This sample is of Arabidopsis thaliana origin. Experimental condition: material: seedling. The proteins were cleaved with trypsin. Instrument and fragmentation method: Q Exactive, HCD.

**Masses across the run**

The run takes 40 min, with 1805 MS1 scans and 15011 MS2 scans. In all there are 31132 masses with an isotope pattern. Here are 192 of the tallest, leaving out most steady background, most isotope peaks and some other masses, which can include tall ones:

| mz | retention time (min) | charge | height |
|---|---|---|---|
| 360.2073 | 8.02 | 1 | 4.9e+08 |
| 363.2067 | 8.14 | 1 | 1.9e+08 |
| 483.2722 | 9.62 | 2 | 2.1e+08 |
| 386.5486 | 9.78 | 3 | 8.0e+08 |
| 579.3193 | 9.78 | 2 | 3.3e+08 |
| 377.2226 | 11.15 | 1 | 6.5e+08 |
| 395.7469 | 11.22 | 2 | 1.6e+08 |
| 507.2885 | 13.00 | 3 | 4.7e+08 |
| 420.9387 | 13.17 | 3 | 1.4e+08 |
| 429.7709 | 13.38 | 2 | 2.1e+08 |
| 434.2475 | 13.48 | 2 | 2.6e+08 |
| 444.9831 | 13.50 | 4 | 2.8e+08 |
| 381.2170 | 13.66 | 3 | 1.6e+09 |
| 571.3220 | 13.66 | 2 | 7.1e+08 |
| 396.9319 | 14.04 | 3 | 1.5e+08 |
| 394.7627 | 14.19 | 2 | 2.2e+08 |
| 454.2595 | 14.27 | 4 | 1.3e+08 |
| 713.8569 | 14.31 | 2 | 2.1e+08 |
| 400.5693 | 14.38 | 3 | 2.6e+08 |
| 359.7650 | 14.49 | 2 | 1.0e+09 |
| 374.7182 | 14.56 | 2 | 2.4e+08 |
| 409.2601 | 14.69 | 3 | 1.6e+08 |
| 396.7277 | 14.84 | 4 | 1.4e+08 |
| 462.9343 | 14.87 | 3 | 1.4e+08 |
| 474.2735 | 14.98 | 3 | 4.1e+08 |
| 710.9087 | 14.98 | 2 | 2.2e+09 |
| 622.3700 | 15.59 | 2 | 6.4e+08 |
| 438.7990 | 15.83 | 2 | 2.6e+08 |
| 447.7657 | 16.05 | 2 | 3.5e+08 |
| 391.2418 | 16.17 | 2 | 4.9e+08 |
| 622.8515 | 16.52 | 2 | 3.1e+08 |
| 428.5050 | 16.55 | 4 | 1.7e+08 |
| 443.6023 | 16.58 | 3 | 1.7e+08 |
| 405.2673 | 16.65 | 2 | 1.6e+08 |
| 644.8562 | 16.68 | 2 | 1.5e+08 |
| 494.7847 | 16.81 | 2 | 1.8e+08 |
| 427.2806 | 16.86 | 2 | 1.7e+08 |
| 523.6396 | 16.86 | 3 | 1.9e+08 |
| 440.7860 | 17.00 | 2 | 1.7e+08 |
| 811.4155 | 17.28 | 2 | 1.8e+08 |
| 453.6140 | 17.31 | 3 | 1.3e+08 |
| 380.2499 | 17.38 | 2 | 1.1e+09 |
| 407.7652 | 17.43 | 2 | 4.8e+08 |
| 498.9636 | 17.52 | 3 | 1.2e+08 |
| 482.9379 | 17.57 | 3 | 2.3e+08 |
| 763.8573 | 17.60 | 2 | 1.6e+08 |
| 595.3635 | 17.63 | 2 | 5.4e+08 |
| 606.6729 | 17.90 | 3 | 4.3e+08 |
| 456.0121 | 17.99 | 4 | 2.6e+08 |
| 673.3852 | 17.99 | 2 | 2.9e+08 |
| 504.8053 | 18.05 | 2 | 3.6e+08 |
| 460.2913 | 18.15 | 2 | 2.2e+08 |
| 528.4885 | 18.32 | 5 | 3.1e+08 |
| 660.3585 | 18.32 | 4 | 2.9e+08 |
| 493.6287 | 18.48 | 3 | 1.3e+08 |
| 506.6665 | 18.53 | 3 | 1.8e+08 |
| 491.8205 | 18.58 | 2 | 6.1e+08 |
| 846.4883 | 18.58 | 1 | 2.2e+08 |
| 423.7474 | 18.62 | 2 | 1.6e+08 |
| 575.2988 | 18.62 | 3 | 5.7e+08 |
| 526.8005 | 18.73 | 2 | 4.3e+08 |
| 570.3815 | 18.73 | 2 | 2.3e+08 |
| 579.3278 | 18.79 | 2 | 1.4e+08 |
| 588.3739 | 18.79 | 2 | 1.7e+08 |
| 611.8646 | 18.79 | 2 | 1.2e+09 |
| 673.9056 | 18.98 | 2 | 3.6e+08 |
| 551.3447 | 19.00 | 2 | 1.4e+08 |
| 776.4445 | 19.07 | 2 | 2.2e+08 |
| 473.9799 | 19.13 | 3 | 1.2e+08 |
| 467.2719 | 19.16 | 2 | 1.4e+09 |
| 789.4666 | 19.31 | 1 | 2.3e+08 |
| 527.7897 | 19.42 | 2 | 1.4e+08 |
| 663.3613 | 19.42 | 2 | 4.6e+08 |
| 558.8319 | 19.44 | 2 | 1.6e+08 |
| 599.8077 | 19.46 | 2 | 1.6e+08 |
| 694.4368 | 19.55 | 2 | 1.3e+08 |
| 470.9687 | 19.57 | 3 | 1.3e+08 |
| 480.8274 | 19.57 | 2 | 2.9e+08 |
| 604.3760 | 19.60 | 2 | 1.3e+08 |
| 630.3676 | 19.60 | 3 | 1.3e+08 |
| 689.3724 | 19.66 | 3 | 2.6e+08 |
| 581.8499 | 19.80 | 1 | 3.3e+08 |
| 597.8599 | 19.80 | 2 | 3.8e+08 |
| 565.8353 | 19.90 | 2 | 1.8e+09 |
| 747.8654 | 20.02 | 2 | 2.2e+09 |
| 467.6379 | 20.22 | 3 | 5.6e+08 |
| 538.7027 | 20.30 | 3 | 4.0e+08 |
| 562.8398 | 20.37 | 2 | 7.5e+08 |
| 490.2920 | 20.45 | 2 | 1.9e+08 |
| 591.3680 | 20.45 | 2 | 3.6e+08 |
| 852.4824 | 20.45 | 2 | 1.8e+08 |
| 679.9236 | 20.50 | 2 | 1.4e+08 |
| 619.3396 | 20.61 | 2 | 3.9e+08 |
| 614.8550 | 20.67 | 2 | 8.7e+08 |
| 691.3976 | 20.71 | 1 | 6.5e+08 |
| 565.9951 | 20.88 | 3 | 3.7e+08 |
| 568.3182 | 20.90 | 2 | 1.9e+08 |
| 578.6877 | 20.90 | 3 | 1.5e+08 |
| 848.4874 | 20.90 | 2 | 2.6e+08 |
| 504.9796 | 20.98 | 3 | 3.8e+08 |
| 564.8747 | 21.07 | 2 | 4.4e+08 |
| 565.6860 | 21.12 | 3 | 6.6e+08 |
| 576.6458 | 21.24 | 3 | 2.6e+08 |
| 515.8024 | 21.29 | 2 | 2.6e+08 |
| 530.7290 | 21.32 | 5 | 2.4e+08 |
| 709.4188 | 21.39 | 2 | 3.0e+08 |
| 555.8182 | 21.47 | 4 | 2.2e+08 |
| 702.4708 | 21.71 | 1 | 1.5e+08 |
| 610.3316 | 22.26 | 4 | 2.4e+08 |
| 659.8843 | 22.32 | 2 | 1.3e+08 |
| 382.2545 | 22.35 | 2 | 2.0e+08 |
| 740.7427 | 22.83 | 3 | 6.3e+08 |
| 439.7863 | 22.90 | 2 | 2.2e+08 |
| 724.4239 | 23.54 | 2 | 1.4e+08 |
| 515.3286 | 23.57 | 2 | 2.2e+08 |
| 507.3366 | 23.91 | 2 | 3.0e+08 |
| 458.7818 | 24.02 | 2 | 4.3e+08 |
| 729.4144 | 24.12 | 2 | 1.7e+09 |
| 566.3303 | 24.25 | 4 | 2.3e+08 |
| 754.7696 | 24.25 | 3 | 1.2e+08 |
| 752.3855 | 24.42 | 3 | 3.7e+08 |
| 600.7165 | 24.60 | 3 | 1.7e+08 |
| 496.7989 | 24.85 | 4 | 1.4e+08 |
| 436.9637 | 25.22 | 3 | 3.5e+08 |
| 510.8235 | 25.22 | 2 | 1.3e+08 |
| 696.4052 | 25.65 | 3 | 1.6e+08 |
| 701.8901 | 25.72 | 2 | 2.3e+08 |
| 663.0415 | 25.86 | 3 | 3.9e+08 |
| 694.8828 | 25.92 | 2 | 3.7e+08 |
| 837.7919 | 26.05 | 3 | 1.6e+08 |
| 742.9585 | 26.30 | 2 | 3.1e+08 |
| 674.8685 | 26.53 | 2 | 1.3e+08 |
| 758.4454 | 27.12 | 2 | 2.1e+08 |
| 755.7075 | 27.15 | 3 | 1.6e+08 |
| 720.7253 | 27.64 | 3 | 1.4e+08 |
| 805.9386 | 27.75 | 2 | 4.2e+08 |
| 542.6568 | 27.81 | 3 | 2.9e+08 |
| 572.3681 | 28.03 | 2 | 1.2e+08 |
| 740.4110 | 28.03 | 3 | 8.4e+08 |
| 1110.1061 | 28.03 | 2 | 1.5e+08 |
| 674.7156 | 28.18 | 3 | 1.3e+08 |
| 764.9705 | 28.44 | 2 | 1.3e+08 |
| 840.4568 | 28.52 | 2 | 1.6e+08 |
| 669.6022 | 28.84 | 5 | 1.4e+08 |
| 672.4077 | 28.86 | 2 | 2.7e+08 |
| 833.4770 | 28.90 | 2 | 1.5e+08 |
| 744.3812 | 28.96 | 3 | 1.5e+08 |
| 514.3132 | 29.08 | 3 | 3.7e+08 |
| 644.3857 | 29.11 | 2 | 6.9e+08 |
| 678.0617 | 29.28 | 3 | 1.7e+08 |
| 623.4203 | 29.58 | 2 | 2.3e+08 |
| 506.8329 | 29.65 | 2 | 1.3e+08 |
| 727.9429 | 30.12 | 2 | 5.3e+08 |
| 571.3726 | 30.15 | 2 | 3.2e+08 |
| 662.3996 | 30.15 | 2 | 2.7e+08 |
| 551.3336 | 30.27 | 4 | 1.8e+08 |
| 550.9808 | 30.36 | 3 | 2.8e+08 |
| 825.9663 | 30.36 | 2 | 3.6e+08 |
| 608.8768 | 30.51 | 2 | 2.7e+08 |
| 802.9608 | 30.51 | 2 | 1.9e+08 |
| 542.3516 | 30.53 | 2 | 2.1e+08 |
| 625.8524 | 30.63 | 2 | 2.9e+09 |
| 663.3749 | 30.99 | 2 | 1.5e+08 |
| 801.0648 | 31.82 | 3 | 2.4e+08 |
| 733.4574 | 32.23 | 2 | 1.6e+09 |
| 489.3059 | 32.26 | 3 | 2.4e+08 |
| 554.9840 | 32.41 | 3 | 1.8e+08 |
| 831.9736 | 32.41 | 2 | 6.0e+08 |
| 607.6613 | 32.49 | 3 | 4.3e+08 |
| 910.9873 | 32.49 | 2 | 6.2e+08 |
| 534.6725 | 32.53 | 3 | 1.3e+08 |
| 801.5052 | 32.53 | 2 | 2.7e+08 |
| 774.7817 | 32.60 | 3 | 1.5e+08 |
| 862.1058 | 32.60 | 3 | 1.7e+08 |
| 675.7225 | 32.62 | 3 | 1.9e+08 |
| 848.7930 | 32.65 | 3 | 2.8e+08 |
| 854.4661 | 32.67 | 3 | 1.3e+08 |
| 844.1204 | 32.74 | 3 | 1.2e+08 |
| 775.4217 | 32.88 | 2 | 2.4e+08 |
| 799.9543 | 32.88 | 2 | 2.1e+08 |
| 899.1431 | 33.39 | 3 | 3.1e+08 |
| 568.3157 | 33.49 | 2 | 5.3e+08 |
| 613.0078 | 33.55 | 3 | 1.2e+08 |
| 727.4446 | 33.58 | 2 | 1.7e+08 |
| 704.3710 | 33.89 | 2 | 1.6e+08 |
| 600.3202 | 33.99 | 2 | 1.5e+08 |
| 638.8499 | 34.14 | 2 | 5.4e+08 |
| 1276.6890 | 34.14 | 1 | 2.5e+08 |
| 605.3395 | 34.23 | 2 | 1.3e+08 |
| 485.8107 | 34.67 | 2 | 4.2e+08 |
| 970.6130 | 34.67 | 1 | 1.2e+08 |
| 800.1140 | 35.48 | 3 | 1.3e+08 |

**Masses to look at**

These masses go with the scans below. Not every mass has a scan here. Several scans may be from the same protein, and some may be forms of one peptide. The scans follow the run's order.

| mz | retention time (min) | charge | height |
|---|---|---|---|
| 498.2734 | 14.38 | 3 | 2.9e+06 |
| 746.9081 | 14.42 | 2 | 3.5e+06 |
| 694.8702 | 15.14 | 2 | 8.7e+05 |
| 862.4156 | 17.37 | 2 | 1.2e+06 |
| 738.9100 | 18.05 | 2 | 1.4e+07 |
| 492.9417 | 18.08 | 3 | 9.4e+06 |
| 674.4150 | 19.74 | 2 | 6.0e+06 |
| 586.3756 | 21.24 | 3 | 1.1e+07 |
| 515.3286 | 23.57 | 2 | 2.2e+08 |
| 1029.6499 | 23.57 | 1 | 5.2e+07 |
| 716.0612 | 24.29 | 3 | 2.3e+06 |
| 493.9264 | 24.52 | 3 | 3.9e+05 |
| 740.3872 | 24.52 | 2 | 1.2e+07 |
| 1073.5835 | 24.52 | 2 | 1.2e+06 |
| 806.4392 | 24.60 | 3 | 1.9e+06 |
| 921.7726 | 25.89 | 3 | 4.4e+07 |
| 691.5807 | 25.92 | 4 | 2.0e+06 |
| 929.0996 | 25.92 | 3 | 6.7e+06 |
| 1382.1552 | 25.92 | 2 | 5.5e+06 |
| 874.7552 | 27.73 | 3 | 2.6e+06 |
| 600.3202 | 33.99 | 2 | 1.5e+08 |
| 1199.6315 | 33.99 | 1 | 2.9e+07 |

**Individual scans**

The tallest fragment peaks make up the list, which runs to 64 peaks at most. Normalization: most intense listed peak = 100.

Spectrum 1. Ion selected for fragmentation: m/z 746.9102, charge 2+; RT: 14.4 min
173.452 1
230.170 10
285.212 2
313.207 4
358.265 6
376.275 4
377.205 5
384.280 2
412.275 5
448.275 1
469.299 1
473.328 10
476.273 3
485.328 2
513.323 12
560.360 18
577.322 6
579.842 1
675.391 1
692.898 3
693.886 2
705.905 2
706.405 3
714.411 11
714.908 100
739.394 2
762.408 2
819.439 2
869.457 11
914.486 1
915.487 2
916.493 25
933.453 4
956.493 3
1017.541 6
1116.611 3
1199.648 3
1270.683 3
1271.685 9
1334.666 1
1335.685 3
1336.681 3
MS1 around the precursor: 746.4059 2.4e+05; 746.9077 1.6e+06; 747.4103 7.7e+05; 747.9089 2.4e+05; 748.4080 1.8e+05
Potential peptides:
#1 [TMT6plex]-M[Oxidation]VTPGSDSPK[TMT6plex] 99%
Labelled peaks: 230.170 intact tag, 358.265 y1-H2O, 376.275 y1, 377.205 b1, 412.275 b2-CH4SO, 448.275 a2, 473.328 y2, 476.273 b2, 513.323 b3-CH4SO, 560.360 y3, 577.322 b3, 675.391 y4, 714.908 prec-CH4SO²⁺, 819.439 y6, 869.457 b7-CH4SO, 916.493 y7, 933.453 b7, 956.493 b8-CH4SO, 1017.541 y8, 1116.611 y9

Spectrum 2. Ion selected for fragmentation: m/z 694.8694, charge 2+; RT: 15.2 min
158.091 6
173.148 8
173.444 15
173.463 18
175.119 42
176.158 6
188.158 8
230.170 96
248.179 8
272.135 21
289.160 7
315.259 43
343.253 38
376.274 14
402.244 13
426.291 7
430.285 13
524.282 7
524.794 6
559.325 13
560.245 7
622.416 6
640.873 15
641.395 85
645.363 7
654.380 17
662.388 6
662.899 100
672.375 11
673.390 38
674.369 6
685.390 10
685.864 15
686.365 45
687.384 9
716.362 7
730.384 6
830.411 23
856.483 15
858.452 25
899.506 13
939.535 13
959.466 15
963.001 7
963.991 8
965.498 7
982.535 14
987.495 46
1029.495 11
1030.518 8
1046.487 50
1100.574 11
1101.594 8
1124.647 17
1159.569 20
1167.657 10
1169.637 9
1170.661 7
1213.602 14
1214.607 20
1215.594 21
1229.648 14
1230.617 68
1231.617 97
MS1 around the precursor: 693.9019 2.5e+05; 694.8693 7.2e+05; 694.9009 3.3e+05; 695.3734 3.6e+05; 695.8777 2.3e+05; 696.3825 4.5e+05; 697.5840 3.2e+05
Potential peptides:
#1 [TMT6plex]-LSENGQEINR 99%
Labelled peaks: 158.091 y1-NH3, 175.119 y1, 230.170 intact tag, 272.135 y2-NH3, 289.160 y2, 315.259 a1, 343.253 b1, 402.244 y3, 430.285 b2, 559.325 b3, 685.864 prec-H2O²⁺, 686.365 prec-NH3²⁺, 716.362 y6, 730.384 b5, 830.411 y7, 858.452 b6, 959.466 y8, 987.495 b7, 1046.487 y9, 1100.574 b8, 1214.607 b9

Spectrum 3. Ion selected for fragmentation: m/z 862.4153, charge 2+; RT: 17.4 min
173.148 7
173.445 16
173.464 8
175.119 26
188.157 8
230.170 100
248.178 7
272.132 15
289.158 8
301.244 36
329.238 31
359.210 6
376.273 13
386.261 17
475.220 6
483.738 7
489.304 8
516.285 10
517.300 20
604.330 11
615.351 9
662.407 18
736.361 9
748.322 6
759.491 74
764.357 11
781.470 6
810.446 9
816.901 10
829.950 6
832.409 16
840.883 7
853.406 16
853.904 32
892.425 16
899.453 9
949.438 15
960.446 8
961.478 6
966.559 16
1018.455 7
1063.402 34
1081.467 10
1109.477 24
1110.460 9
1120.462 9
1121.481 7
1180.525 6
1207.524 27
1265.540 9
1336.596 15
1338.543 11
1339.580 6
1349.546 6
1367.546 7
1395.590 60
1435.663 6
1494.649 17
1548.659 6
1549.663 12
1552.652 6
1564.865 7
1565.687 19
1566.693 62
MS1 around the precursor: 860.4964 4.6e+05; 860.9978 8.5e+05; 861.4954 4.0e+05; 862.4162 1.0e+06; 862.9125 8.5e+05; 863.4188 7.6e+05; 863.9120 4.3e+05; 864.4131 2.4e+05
Potential peptides:
#1 [TMT6plex]-VGMSC[Carbamidomethyl]QGC[Carbamidomethyl]VGAVNR 99%
Labelled peaks: 175.119 y1, 230.170 intact tag, 272.132 y2-NH3, 289.158 y2, 301.244 a1, 329.238 b1, 386.261 b2, 489.304 a3, 516.285 y5, 517.300 b3, 604.330 b4, 615.351 y6, 736.361 a5, 764.357 b5, 832.409 y8, 853.406 prec-H2O²⁺, 853.904 prec-NH3²⁺, 892.425 b6, 949.438 b7, 1109.477 b8, 1207.524 y11, 1265.540 b10, 1336.596 b11, 1395.590 y13, 1435.663 b12

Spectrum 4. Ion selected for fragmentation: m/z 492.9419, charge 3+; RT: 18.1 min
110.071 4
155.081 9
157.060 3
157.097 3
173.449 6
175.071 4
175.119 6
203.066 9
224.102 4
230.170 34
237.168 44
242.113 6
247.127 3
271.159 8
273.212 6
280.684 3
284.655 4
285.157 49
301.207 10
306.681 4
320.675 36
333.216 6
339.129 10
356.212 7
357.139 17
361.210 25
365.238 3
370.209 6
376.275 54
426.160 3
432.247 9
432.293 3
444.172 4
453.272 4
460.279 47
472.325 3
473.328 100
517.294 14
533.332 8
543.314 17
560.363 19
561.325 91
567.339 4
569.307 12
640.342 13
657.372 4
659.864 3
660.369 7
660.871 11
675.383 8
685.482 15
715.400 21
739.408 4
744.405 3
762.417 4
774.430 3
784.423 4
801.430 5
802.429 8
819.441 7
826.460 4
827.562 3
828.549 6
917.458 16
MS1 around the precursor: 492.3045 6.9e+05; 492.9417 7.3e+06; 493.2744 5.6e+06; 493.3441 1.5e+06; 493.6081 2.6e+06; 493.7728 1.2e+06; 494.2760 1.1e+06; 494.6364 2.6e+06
Relative to scan 1, the neutral mass is about 16.00 Da lighter. Recurring here: scan 1's y1, y2, y3, y4 and y6. Shifted by that mass: scan 1's b1 to 361.210, b2 to 460.279, b3 to 561.325, b7 to 917.458.
Potential peptides:
#1 [TMT6plex]-MVTPGSDSPK[TMT6plex] 99%
Labelled peaks: 155.081 internal PG, 175.071 internal SD-CO, 203.066 internal SD, 224.102 internal PGS-H2O, 230.170 intact tag, 237.168 y2²⁺, 242.113 internal PGS, 280.684 y3²⁺, 333.216 a1, 357.139 internal PGSD, 361.210 b1, 376.275 y1, 444.172 internal PGSDS, 460.279 b2, 473.328 y2, 533.332 a3, 543.314 b3-H2O, 560.363 y3, 561.325 b3, 657.372 y4-H2O, 675.383 y4, 715.400 b5, 744.405 y5-H2O, 762.417 y5, 784.423 b6-H2O, 801.430 y6-H2O, 802.429 b6, 819.441 y6, 917.458 b7

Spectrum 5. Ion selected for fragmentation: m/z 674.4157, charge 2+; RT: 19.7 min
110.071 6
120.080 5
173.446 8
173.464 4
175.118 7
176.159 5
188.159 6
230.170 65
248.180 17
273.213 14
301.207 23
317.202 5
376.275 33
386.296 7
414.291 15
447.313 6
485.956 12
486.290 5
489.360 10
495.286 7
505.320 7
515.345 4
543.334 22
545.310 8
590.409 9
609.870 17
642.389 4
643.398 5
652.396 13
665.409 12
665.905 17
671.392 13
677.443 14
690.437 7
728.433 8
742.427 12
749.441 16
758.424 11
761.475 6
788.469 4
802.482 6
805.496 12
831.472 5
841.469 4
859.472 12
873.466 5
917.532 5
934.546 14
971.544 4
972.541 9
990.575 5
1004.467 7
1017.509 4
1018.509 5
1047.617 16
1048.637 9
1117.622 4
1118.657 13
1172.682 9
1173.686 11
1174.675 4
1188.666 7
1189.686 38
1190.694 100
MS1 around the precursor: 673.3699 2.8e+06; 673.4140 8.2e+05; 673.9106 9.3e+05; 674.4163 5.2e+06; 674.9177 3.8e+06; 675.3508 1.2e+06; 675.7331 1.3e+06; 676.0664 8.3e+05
Potential peptides:
#1 [TMT6plex]-ALQ[Deamidated]QSTLK[TMT6plex] 99%
Labelled peaks: 230.170 intact tag, 273.213 a1, 301.207 b1, 376.275 y1, 386.296 a2, 414.291 b2, 489.360 y2, 543.334 b3, 590.409 y3, 643.398 a4, 665.409 prec-H2O²⁺, 665.905 prec-NH3²⁺, 671.392 b4, 677.443 y4, 758.424 b5, 788.469 y5-NH3, 805.496 y5, 831.472 a6, 841.469 b6-H2O, 859.472 b6, 934.546 y6, 1047.617 y7

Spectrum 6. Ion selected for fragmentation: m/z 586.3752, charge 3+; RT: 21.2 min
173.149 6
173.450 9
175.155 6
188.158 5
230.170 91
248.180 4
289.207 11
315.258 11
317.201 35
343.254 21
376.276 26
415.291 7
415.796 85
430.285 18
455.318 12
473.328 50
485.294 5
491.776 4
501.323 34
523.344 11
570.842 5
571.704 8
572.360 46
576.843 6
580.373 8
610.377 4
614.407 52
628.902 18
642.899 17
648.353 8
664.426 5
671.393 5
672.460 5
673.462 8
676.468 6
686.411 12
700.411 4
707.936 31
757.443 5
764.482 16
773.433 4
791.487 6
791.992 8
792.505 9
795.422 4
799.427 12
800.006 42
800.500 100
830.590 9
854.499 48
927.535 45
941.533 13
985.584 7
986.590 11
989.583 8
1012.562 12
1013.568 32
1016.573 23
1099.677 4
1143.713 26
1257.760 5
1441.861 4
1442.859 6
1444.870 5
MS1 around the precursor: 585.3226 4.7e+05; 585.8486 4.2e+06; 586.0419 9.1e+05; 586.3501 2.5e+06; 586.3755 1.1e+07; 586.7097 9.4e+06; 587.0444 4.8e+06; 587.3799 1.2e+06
Potential peptides:
#1 [TMT6plex]-LSALPTDK[TMT6plex]PK[TMT6plex] 99%
Labelled peaks: 230.170 intact tag, 315.258 a1, 343.254 b1, 376.276 y1, 415.796 y3²⁺, 430.285 b2, 455.318 y2-H2O, 473.328 y2, 501.323 b3, 572.360 y6²⁺, 580.373 prec-H2O³⁺, 614.407 b4, 628.902 y7²⁺, 642.899 b8²⁺, 664.426 y8²⁺, 671.393 internal PTDK[TMT6plex], 707.936 y9²⁺, 830.590 y3, 927.535 b7, 1143.713 y6

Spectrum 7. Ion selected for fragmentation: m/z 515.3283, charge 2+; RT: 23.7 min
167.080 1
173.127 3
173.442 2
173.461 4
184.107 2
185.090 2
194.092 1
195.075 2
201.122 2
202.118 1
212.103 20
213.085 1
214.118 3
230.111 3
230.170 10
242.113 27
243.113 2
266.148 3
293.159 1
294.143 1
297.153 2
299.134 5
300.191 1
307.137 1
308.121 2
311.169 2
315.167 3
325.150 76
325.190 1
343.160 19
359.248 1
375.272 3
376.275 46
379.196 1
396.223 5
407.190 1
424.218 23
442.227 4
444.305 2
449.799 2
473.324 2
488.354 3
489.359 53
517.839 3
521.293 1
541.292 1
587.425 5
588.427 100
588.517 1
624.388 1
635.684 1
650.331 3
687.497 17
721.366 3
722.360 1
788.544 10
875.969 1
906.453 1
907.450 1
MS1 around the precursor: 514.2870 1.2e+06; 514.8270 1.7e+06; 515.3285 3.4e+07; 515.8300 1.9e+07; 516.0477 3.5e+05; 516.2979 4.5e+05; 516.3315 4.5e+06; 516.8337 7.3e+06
Potential peptides:
#1 [Acetyl]-AQTVVLK[TMT6plex] 99%
Labelled peaks: 173.127 internal TV-CO, 201.122 internal TV, 202.118 internal QT-CO, 212.103 internal QT-H2O, 214.118 a2, 230.111 internal QT, 230.170 intact tag, 242.113 b2, 300.191 internal TVV, 315.167 a3, 325.150 b3-H2O, 343.160 b3, 359.248 y1-NH3, 376.275 y1, 424.218 b4-H2O, 442.227 b4, 449.799 y6-H2O²⁺, 489.359 y2, 541.292 b5, 588.427 y3, 687.497 y4, 788.544 y5

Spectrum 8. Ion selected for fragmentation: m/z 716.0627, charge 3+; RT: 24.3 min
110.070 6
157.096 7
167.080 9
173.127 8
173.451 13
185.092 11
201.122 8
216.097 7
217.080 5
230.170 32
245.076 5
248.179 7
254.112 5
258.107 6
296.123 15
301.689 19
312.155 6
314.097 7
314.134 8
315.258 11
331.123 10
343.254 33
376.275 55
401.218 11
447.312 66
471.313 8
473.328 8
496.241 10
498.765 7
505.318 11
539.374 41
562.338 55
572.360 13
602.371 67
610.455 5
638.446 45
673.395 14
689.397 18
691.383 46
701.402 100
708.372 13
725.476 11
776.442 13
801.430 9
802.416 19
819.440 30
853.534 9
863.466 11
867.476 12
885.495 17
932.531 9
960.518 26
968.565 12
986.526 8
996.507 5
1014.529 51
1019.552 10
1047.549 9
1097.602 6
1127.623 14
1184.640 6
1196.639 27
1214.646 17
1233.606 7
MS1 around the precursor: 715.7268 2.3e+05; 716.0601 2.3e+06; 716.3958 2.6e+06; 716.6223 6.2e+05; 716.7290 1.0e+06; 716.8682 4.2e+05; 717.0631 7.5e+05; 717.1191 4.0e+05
Potential peptides:
#1 [TMT6plex]-IGATEPSELSIQEN[Deamidated]AK[TMT6plex] 99%
Labelled peaks: 157.096 internal PS-CO, 167.080 internal PS-H2O, 173.127 internal LS-CO, 185.092 internal PS, 201.122 internal LS, 217.080 internal SE, 230.170 intact tag, 245.076 internal EN[Deamidated], 258.107 internal QE, 296.123 internal EPS-H2O, 314.134 internal EPS, 315.258 a1, 343.254 b1, 376.275 y1, 401.218 y5-H2O²⁺, 447.312 y2, 471.313 b3, 562.338 y3, 572.360 b4, 691.383 y4, 701.402 b5, 801.430 y5-H2O, 802.416 y5-NH3, 819.440 y5, 867.476 b7-H2O, 885.495 b7, 932.531 y6, 1014.529 b8, 1019.552 y7, 1127.623 b9, 1196.639 b10-H2O, 1214.646 b10

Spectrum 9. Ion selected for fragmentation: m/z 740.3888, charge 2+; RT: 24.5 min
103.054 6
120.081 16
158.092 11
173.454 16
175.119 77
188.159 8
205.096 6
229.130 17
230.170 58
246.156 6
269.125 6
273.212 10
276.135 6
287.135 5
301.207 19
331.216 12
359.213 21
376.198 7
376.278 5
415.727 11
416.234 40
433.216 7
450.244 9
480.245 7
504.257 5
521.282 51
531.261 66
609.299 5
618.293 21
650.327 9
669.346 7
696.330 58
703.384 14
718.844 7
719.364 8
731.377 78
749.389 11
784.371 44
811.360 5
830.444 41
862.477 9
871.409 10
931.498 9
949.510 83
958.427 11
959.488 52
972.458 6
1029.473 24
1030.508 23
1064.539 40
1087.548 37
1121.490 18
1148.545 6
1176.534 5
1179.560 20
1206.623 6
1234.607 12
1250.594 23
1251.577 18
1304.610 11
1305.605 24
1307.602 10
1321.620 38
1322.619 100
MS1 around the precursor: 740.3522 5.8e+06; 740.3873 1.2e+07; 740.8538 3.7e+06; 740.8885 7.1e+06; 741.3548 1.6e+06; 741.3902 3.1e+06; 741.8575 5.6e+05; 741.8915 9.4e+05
Potential peptides:
#1 [TMT6plex]-ADDSLVEAGFAR 99%
Labelled peaks: 120.081 Imm-F, 158.092 y1-NH3, 175.119 y1, 205.096 internal GF, 229.130 y2-NH3, 230.170 intact tag, 246.156 y2, 273.212 a1, 276.135 internal AGF, 301.207 b1, 376.198 y3-NH3, 416.234 b2, 433.216 y4-NH3, 450.244 y4, 504.257 y5-NH3, 521.282 y5, 531.261 b3, 618.293 b4, 650.327 y6, 703.384 a5, 731.377 b5, 749.389 y7, 830.444 b6, 862.477 y8, 931.498 y9-H2O, 949.510 y9, 959.488 b7, 1064.539 y10, 1087.548 b9, 1179.560 y11, 1206.623 a10, 1234.607 b10

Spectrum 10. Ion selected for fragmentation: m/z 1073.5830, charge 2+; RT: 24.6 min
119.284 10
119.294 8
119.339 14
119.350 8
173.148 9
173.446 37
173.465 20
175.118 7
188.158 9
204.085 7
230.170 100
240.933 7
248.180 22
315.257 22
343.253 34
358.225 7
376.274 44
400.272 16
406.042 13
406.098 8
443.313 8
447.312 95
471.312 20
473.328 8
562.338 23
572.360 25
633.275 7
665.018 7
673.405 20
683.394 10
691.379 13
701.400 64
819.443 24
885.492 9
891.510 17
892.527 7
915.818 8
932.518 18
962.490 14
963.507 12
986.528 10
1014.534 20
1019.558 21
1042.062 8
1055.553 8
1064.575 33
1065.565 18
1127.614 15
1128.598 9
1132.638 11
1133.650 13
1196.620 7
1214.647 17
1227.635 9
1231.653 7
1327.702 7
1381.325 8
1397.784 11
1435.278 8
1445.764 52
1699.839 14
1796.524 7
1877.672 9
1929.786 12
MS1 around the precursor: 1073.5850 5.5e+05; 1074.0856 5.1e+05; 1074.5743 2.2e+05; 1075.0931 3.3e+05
The same neutral mass as scan 8, at another charge and at about the same time. The peaks in common include scan 8's b10, y1, y2, y3, y4, y5, y6 and y7.
Potential peptides:
#1 [TMT6plex]-IGATEPSELSIQEN[Deamidated]AK[TMT6plex] 99%
Labelled peaks: 230.170 intact tag, 315.257 a1, 343.253 b1, 376.274 y1, 400.272 b2, 443.313 a3, 447.312 y2, 471.312 b3, 562.338 y3, 572.360 b4, 673.405 a5, 683.394 b5-H2O, 691.379 y4, 701.400 b5, 819.443 y5, 885.492 b7, 932.518 y6, 986.528 a8, 1014.534 b8, 1019.558 y7, 1064.575 prec-H2O²⁺, 1127.614 b9, 1132.638 y8, 1133.650 y8 isotope, 1196.620 b10-H2O, 1214.647 b10, 1445.764 y11, 1699.839 b14

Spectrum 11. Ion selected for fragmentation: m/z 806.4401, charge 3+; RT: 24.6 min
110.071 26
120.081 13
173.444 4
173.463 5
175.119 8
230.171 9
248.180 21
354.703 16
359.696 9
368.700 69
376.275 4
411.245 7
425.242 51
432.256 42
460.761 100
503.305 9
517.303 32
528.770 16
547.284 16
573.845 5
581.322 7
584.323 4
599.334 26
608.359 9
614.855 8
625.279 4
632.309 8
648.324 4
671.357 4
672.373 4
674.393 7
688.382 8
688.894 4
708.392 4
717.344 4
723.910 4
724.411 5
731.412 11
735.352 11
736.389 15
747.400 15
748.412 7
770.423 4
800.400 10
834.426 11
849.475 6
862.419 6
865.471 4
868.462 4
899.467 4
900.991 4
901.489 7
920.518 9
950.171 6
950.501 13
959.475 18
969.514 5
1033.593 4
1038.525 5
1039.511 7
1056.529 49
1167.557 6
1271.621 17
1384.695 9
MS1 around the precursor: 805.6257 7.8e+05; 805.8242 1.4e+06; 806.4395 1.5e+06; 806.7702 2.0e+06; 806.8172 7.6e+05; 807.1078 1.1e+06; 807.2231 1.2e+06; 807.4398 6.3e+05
Potential peptides:
#1 [TMT6plex]-GGGPTHLAILSQPPDTVN[Deamidated]GSLR 99%
Labelled peaks: 110.071 Imm-H, 175.119 y1, 230.171 intact tag, 359.696 b6-H2O²⁺, 368.700 b6²⁺, 425.242 b7²⁺, 432.256 y4, 460.761 b8²⁺, 517.303 b9²⁺, 528.770 y10²⁺, 547.284 y5, 573.845 b10²⁺, 581.322 b5-H2O, 599.334 b5, 608.359 b11-H2O²⁺, 625.279 internal PPDTVN[Deamidated], 736.389 b6, 747.400 y7, 849.475 b7, 862.419 y8, 900.991 y17-H2O²⁺, 901.489 y17-H2O²⁺ isotope, 920.518 b8, 959.475 y9, 1033.593 b9, 1038.525 y10-H2O, 1039.511 y10-NH3, 1056.529 y10, 1167.557 y11-NH3, 1271.621 y12, 1384.695 y13

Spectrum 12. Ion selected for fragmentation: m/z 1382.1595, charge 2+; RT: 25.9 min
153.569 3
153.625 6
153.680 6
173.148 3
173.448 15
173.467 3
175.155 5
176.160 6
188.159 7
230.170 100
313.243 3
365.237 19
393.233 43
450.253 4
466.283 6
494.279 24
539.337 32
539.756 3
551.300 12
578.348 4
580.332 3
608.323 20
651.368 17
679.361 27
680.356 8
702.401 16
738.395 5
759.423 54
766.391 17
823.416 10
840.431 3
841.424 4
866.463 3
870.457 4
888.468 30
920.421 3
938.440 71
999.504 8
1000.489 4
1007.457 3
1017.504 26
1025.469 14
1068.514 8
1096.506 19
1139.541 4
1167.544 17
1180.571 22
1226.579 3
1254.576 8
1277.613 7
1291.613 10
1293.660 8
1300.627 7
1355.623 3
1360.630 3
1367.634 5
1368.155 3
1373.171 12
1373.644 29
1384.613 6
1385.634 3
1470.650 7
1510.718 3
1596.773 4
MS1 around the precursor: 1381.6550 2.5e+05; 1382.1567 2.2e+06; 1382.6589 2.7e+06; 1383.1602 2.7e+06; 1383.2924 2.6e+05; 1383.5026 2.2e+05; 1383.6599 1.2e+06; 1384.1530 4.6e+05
Potential peptides:
#1 [TMT6plex]-YTGGASGDSAASESLYEEGYK[TMT6plex]Y 99%
Labelled peaks: 230.170 intact tag, 365.237 a1, 393.233 b1, 466.283 a2, 494.279 b2, 539.337 y2, 551.300 b3, 578.348 internal GYK[TMT6plex], 608.323 b4, 651.368 a5, 679.361 b5, 702.401 y3, 738.395 a6, 759.423 y4, 766.391 b6, 823.416 b7, 870.457 y5-H2O, 888.468 y5, 920.421 b8-H2O, 938.440 b8, 999.504 y6-H2O, 1000.489 y6-NH3, 1007.457 b9-H2O, 1017.504 y6, 1025.469 b9, 1068.514 a10, 1096.506 b10, 1167.544 b11, 1180.571 y7, 1226.579 a12, 1254.576 b12, 1291.613 b21²⁺, 1293.660 y8, 1373.644 prec-NH3²⁺, 1470.650 b14, 1596.773 y11

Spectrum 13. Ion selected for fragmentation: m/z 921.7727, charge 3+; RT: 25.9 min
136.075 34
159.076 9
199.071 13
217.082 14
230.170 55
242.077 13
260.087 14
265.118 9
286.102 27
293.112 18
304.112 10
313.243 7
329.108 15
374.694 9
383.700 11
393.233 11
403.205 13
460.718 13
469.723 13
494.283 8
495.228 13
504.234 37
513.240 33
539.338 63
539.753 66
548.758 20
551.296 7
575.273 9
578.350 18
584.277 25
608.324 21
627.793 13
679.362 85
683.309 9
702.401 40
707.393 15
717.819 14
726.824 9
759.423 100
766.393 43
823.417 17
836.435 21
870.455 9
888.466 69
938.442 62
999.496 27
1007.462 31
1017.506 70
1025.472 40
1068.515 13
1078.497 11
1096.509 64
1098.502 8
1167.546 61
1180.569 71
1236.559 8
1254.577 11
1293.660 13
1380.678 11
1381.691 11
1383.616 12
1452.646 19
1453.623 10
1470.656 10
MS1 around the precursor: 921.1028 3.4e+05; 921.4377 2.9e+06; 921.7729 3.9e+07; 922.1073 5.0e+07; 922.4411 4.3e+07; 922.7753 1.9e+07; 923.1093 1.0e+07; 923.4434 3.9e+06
Same neutral mass as scan 12, at another charge and at about the same time. The peaks in common include scan 12's b14, y2, y3, y4, y5, y6, y7 and y8.
Potential peptides:
#1 [TMT6plex]-YTGGASGDSAASESLYEEGYK[TMT6plex]Y 99%
Labelled peaks: 136.075 Imm-Y, 159.076 internal TG, 199.071 internal SE-H2O, 217.082 internal SE, 230.170 intact tag, 242.077 internal SGD-H2O, 260.087 internal SGD, 265.118 internal YE-CO, 286.102 internal SES-H2O, 293.112 internal YE, 304.112 internal SES, 393.233 b1, 494.283 b2, 539.338 y2, 578.350 internal GYK[TMT6plex], 608.324 b4, 679.362 b5, 702.401 y3, 707.393 internal EGYK[TMT6plex], 759.423 y4, 766.393 b6, 823.417 b7, 870.455 y5-H2O, 888.466 y5, 938.442 b8, 999.496 y6-H2O, 1007.462 b9-H2O, 1017.506 y6, 1025.472 b9, 1068.515 a10, 1078.497 y18²⁺, 1096.509 b10, 1098.502 y19-NH3²⁺, 1167.546 b11, 1180.569 y7, 1236.559 b12-H2O, 1254.577 b12, 1293.660 y8, 1380.678 y9, 1381.691 y9 isotope, 1383.616 b13, 1452.646 b14-H2O, 1470.656 b14

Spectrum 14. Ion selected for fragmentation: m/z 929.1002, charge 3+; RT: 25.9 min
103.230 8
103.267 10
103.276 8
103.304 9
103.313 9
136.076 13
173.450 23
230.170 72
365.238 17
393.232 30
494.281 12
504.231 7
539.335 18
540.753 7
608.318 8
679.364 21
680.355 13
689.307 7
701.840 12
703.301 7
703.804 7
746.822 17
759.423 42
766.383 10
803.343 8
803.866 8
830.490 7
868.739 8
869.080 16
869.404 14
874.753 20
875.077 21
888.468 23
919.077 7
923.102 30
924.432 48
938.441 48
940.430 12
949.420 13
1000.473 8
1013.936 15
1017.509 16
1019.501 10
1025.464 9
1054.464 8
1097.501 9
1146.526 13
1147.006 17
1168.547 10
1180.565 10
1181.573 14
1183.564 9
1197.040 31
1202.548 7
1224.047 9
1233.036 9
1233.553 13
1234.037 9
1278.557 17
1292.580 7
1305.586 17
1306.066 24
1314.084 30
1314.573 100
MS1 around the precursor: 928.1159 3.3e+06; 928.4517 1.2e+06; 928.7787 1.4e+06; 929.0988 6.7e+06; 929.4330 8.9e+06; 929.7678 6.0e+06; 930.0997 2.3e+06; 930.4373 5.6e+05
Relative to scan 12, the neutral mass is about 21.97 Da heavier. Shared peaks include scan 12's b6, b8, b9, y2, y4, y5, y6 and y7.
Potential peptides:
#1 [TMT6plex]-YTGGASGDSAASESLYEEGYK[TMT6plex]Y and a sodium ion in place of a proton (+21.982 Da), position not fixed by the fragments 90%
Labelled peaks: 136.076 Imm-Y, 230.170 intact tag, 365.238 a1, 393.232 b1, 494.281 b2, 539.335 y2, 608.318 b4, 679.364 b5, 759.423 y4, 766.383 b6, 888.468 y5, 923.102 prec-H2O³⁺, 924.432 y14²⁺, 938.441 b8, 1000.473 y6-NH3, 1017.509 y6, 1025.464 b9, 1146.526 y20²⁺, 1180.565 y7, 1181.573 y7 isotope, 1197.040 y21²⁺

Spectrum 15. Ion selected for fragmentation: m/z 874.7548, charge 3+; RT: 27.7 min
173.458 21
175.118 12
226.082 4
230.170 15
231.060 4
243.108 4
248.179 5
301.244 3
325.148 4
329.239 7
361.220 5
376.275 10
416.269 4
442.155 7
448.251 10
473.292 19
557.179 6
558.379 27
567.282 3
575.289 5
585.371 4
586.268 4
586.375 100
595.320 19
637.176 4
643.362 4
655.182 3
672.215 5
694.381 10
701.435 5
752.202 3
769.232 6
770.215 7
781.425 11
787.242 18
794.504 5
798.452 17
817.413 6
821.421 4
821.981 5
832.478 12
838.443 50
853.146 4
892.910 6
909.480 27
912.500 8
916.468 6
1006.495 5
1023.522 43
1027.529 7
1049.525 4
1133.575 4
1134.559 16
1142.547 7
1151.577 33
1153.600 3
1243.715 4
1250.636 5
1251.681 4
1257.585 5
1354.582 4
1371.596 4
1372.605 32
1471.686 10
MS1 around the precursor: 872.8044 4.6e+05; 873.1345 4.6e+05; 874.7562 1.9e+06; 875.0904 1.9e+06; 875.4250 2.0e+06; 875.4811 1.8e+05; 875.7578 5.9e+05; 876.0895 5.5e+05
Potential peptides:
#1 [TMT6plex]-VSGLPDNDDDDVQNAGSVFSSVR 99%
Labelled peaks: 175.118 y1, 230.170 intact tag, 231.060 internal DD, 243.108 internal QN, 301.244 a1, 329.239 b1, 361.220 y3, 416.269 b2, 442.155 internal PDND, 448.251 y4, 473.292 b3, 557.179 internal PDNDD, 558.379 a4, 567.282 y11-H2O²⁺, 586.375 b4, 595.320 y5, 672.215 internal PDNDDD, 694.381 y6, 781.425 y7, 798.452 b6, 821.421 y8-NH3, 838.443 y8, 909.480 y9, 912.500 b7, 1006.495 y10-NH3, 1023.522 y10, 1027.529 b8, 1133.575 y11-H2O, 1134.559 y11-NH3, 1142.547 b9, 1151.577 y11, 1250.636 y12, 1257.585 b10, 1354.582 b11-H2O, 1372.605 b11, 1471.686 b12

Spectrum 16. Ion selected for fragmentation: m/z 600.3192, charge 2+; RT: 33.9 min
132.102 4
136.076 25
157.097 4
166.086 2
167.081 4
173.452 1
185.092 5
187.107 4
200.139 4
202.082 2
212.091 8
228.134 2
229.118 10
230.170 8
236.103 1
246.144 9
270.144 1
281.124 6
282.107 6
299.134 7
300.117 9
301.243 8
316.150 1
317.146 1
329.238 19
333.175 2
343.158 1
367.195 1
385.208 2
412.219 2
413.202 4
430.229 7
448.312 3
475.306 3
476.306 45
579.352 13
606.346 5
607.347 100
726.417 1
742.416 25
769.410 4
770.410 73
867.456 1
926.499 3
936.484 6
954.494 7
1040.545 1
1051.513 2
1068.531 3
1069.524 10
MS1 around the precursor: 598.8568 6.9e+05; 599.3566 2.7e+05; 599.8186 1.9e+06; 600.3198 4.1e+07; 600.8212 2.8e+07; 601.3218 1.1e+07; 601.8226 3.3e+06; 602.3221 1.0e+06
Potential peptides:
#1 [TMT6plex]-VFMYPSNI 99%
Labelled peaks: 132.102 y1, 136.076 Imm-Y, 157.097 internal PS-CO, 167.081 internal PS-H2O, 185.092 internal PS, 202.082 internal SN, 228.134 y2-H2O, 229.118 y2-NH3, 230.170 intact tag, 246.144 y2, 281.124 internal PSN-H2O, 299.134 internal PSN, 301.243 a1, 316.150 y3-NH3, 329.238 b1, 333.175 y3, 412.219 y4-H2O, 413.202 y4-NH3, 430.229 y4, 448.312 a2, 476.306 b2, 579.352 a3, 607.347 b3, 742.416 a4, 770.410 b4, 867.456 b5, 926.499 a6, 936.484 b6-H2O, 954.494 b6, 1040.545 a7, 1051.513 b7-NH3, 1068.531 b7

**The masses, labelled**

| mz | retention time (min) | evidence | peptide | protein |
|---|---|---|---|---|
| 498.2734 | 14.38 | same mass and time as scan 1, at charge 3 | [TMT6plex]-M[Oxidation]VTPGSDSPK[TMT6plex] | FBA5 (or a close relative) |
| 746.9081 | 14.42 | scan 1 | [TMT6plex]-M[Oxidation]VTPGSDSPK[TMT6plex] | FBA5 (or a close relative) |
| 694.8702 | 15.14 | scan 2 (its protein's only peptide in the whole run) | [TMT6plex]-LSENGQEINR | FATA2 (rests on one peptide) |
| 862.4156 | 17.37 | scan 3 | [TMT6plex]-VGMSC[Carbamidomethyl]QGC[Carbamidomethyl]VGAVNR | CCH |
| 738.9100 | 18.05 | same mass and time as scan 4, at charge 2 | [TMT6plex]-MVTPGSDSPK[TMT6plex] | FBA5 (or a close relative) |
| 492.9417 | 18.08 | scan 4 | [TMT6plex]-MVTPGSDSPK[TMT6plex] | FBA5 (or a close relative) |
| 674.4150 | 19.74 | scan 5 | [TMT6plex]-ALQ[Deamidated]QSTLK[TMT6plex] | FBA5 (or a close relative) |
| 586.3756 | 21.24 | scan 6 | [TMT6plex]-LSALPTDK[TMT6plex]PK[TMT6plex] | At4g10320 |
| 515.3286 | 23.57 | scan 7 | [Acetyl]-AQTVVLK[TMT6plex] | CCH |
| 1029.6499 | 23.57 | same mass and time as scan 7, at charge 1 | [Acetyl]-AQTVVLK[TMT6plex] | CCH |
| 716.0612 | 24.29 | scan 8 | [TMT6plex]-IGATEPSELSIQEN[Deamidated]AK[TMT6plex] | FBA5 |
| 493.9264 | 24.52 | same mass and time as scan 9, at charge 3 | [TMT6plex]-ADDSLVEAGFAR | At4g10320 |
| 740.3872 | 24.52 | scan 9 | [TMT6plex]-ADDSLVEAGFAR | At4g10320 |
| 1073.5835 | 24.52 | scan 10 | [TMT6plex]-IGATEPSELSIQEN[Deamidated]AK[TMT6plex] | FBA5 |
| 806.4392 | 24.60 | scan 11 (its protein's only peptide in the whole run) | [TMT6plex]-GGGPTHLAILSQPPDTVN[Deamidated]GSLR | PPC3 (rests on one peptide) |
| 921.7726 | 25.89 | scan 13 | [TMT6plex]-YTGGASGDSAASESLYEEGYK[TMT6plex]Y | FBA5 |
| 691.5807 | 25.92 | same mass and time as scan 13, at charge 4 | [TMT6plex]-YTGGASGDSAASESLYEEGYK[TMT6plex]Y | FBA5 |
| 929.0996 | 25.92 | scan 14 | [TMT6plex]-YTGGASGDSAASESLYEEGYK[TMT6plex]Y with a sodium ion in place of a proton (+21.982 Da); the site is not settled | FBA5 |
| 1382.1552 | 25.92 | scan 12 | [TMT6plex]-YTGGASGDSAASESLYEEGYK[TMT6plex]Y | FBA5 |
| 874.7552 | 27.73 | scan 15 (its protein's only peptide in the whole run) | [TMT6plex]-VSGLPDNDDDDVQNAGSVFSSVR | PEP (rests on one peptide) |
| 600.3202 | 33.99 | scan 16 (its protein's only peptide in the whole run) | [TMT6plex]-VFMYPSNI | RPL35AA (or a close relative) (rests on one peptide) |
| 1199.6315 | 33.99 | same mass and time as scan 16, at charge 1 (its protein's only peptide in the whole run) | [TMT6plex]-VFMYPSNI | RPL35AA (or a close relative) (rests on one peptide) |

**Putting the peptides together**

- Scans 1, 4, 5, 8, 10, 12, 13 and 14: 4 peptides of Fructose-bisphosphate aldolase 5, cytosolic (FBA5, O65581). These scans cover residues 149-164, 228-237, 299-306 and 337-358 of its 358 residues. 2 of the peptides could also come from a close relative.
- Scans 3 and 7: 2 peptides of Copper transport protein CCH (CCH, O82089). These scans cover residues 2-22 of its 121 residues.
- Scans 6 and 9: 2 peptides of Isoleucine--tRNA ligase, cytoplasmic (At4g10320, F4JLM5). These scans cover residues 265-274 and 1003-1014 of its 1190 residues.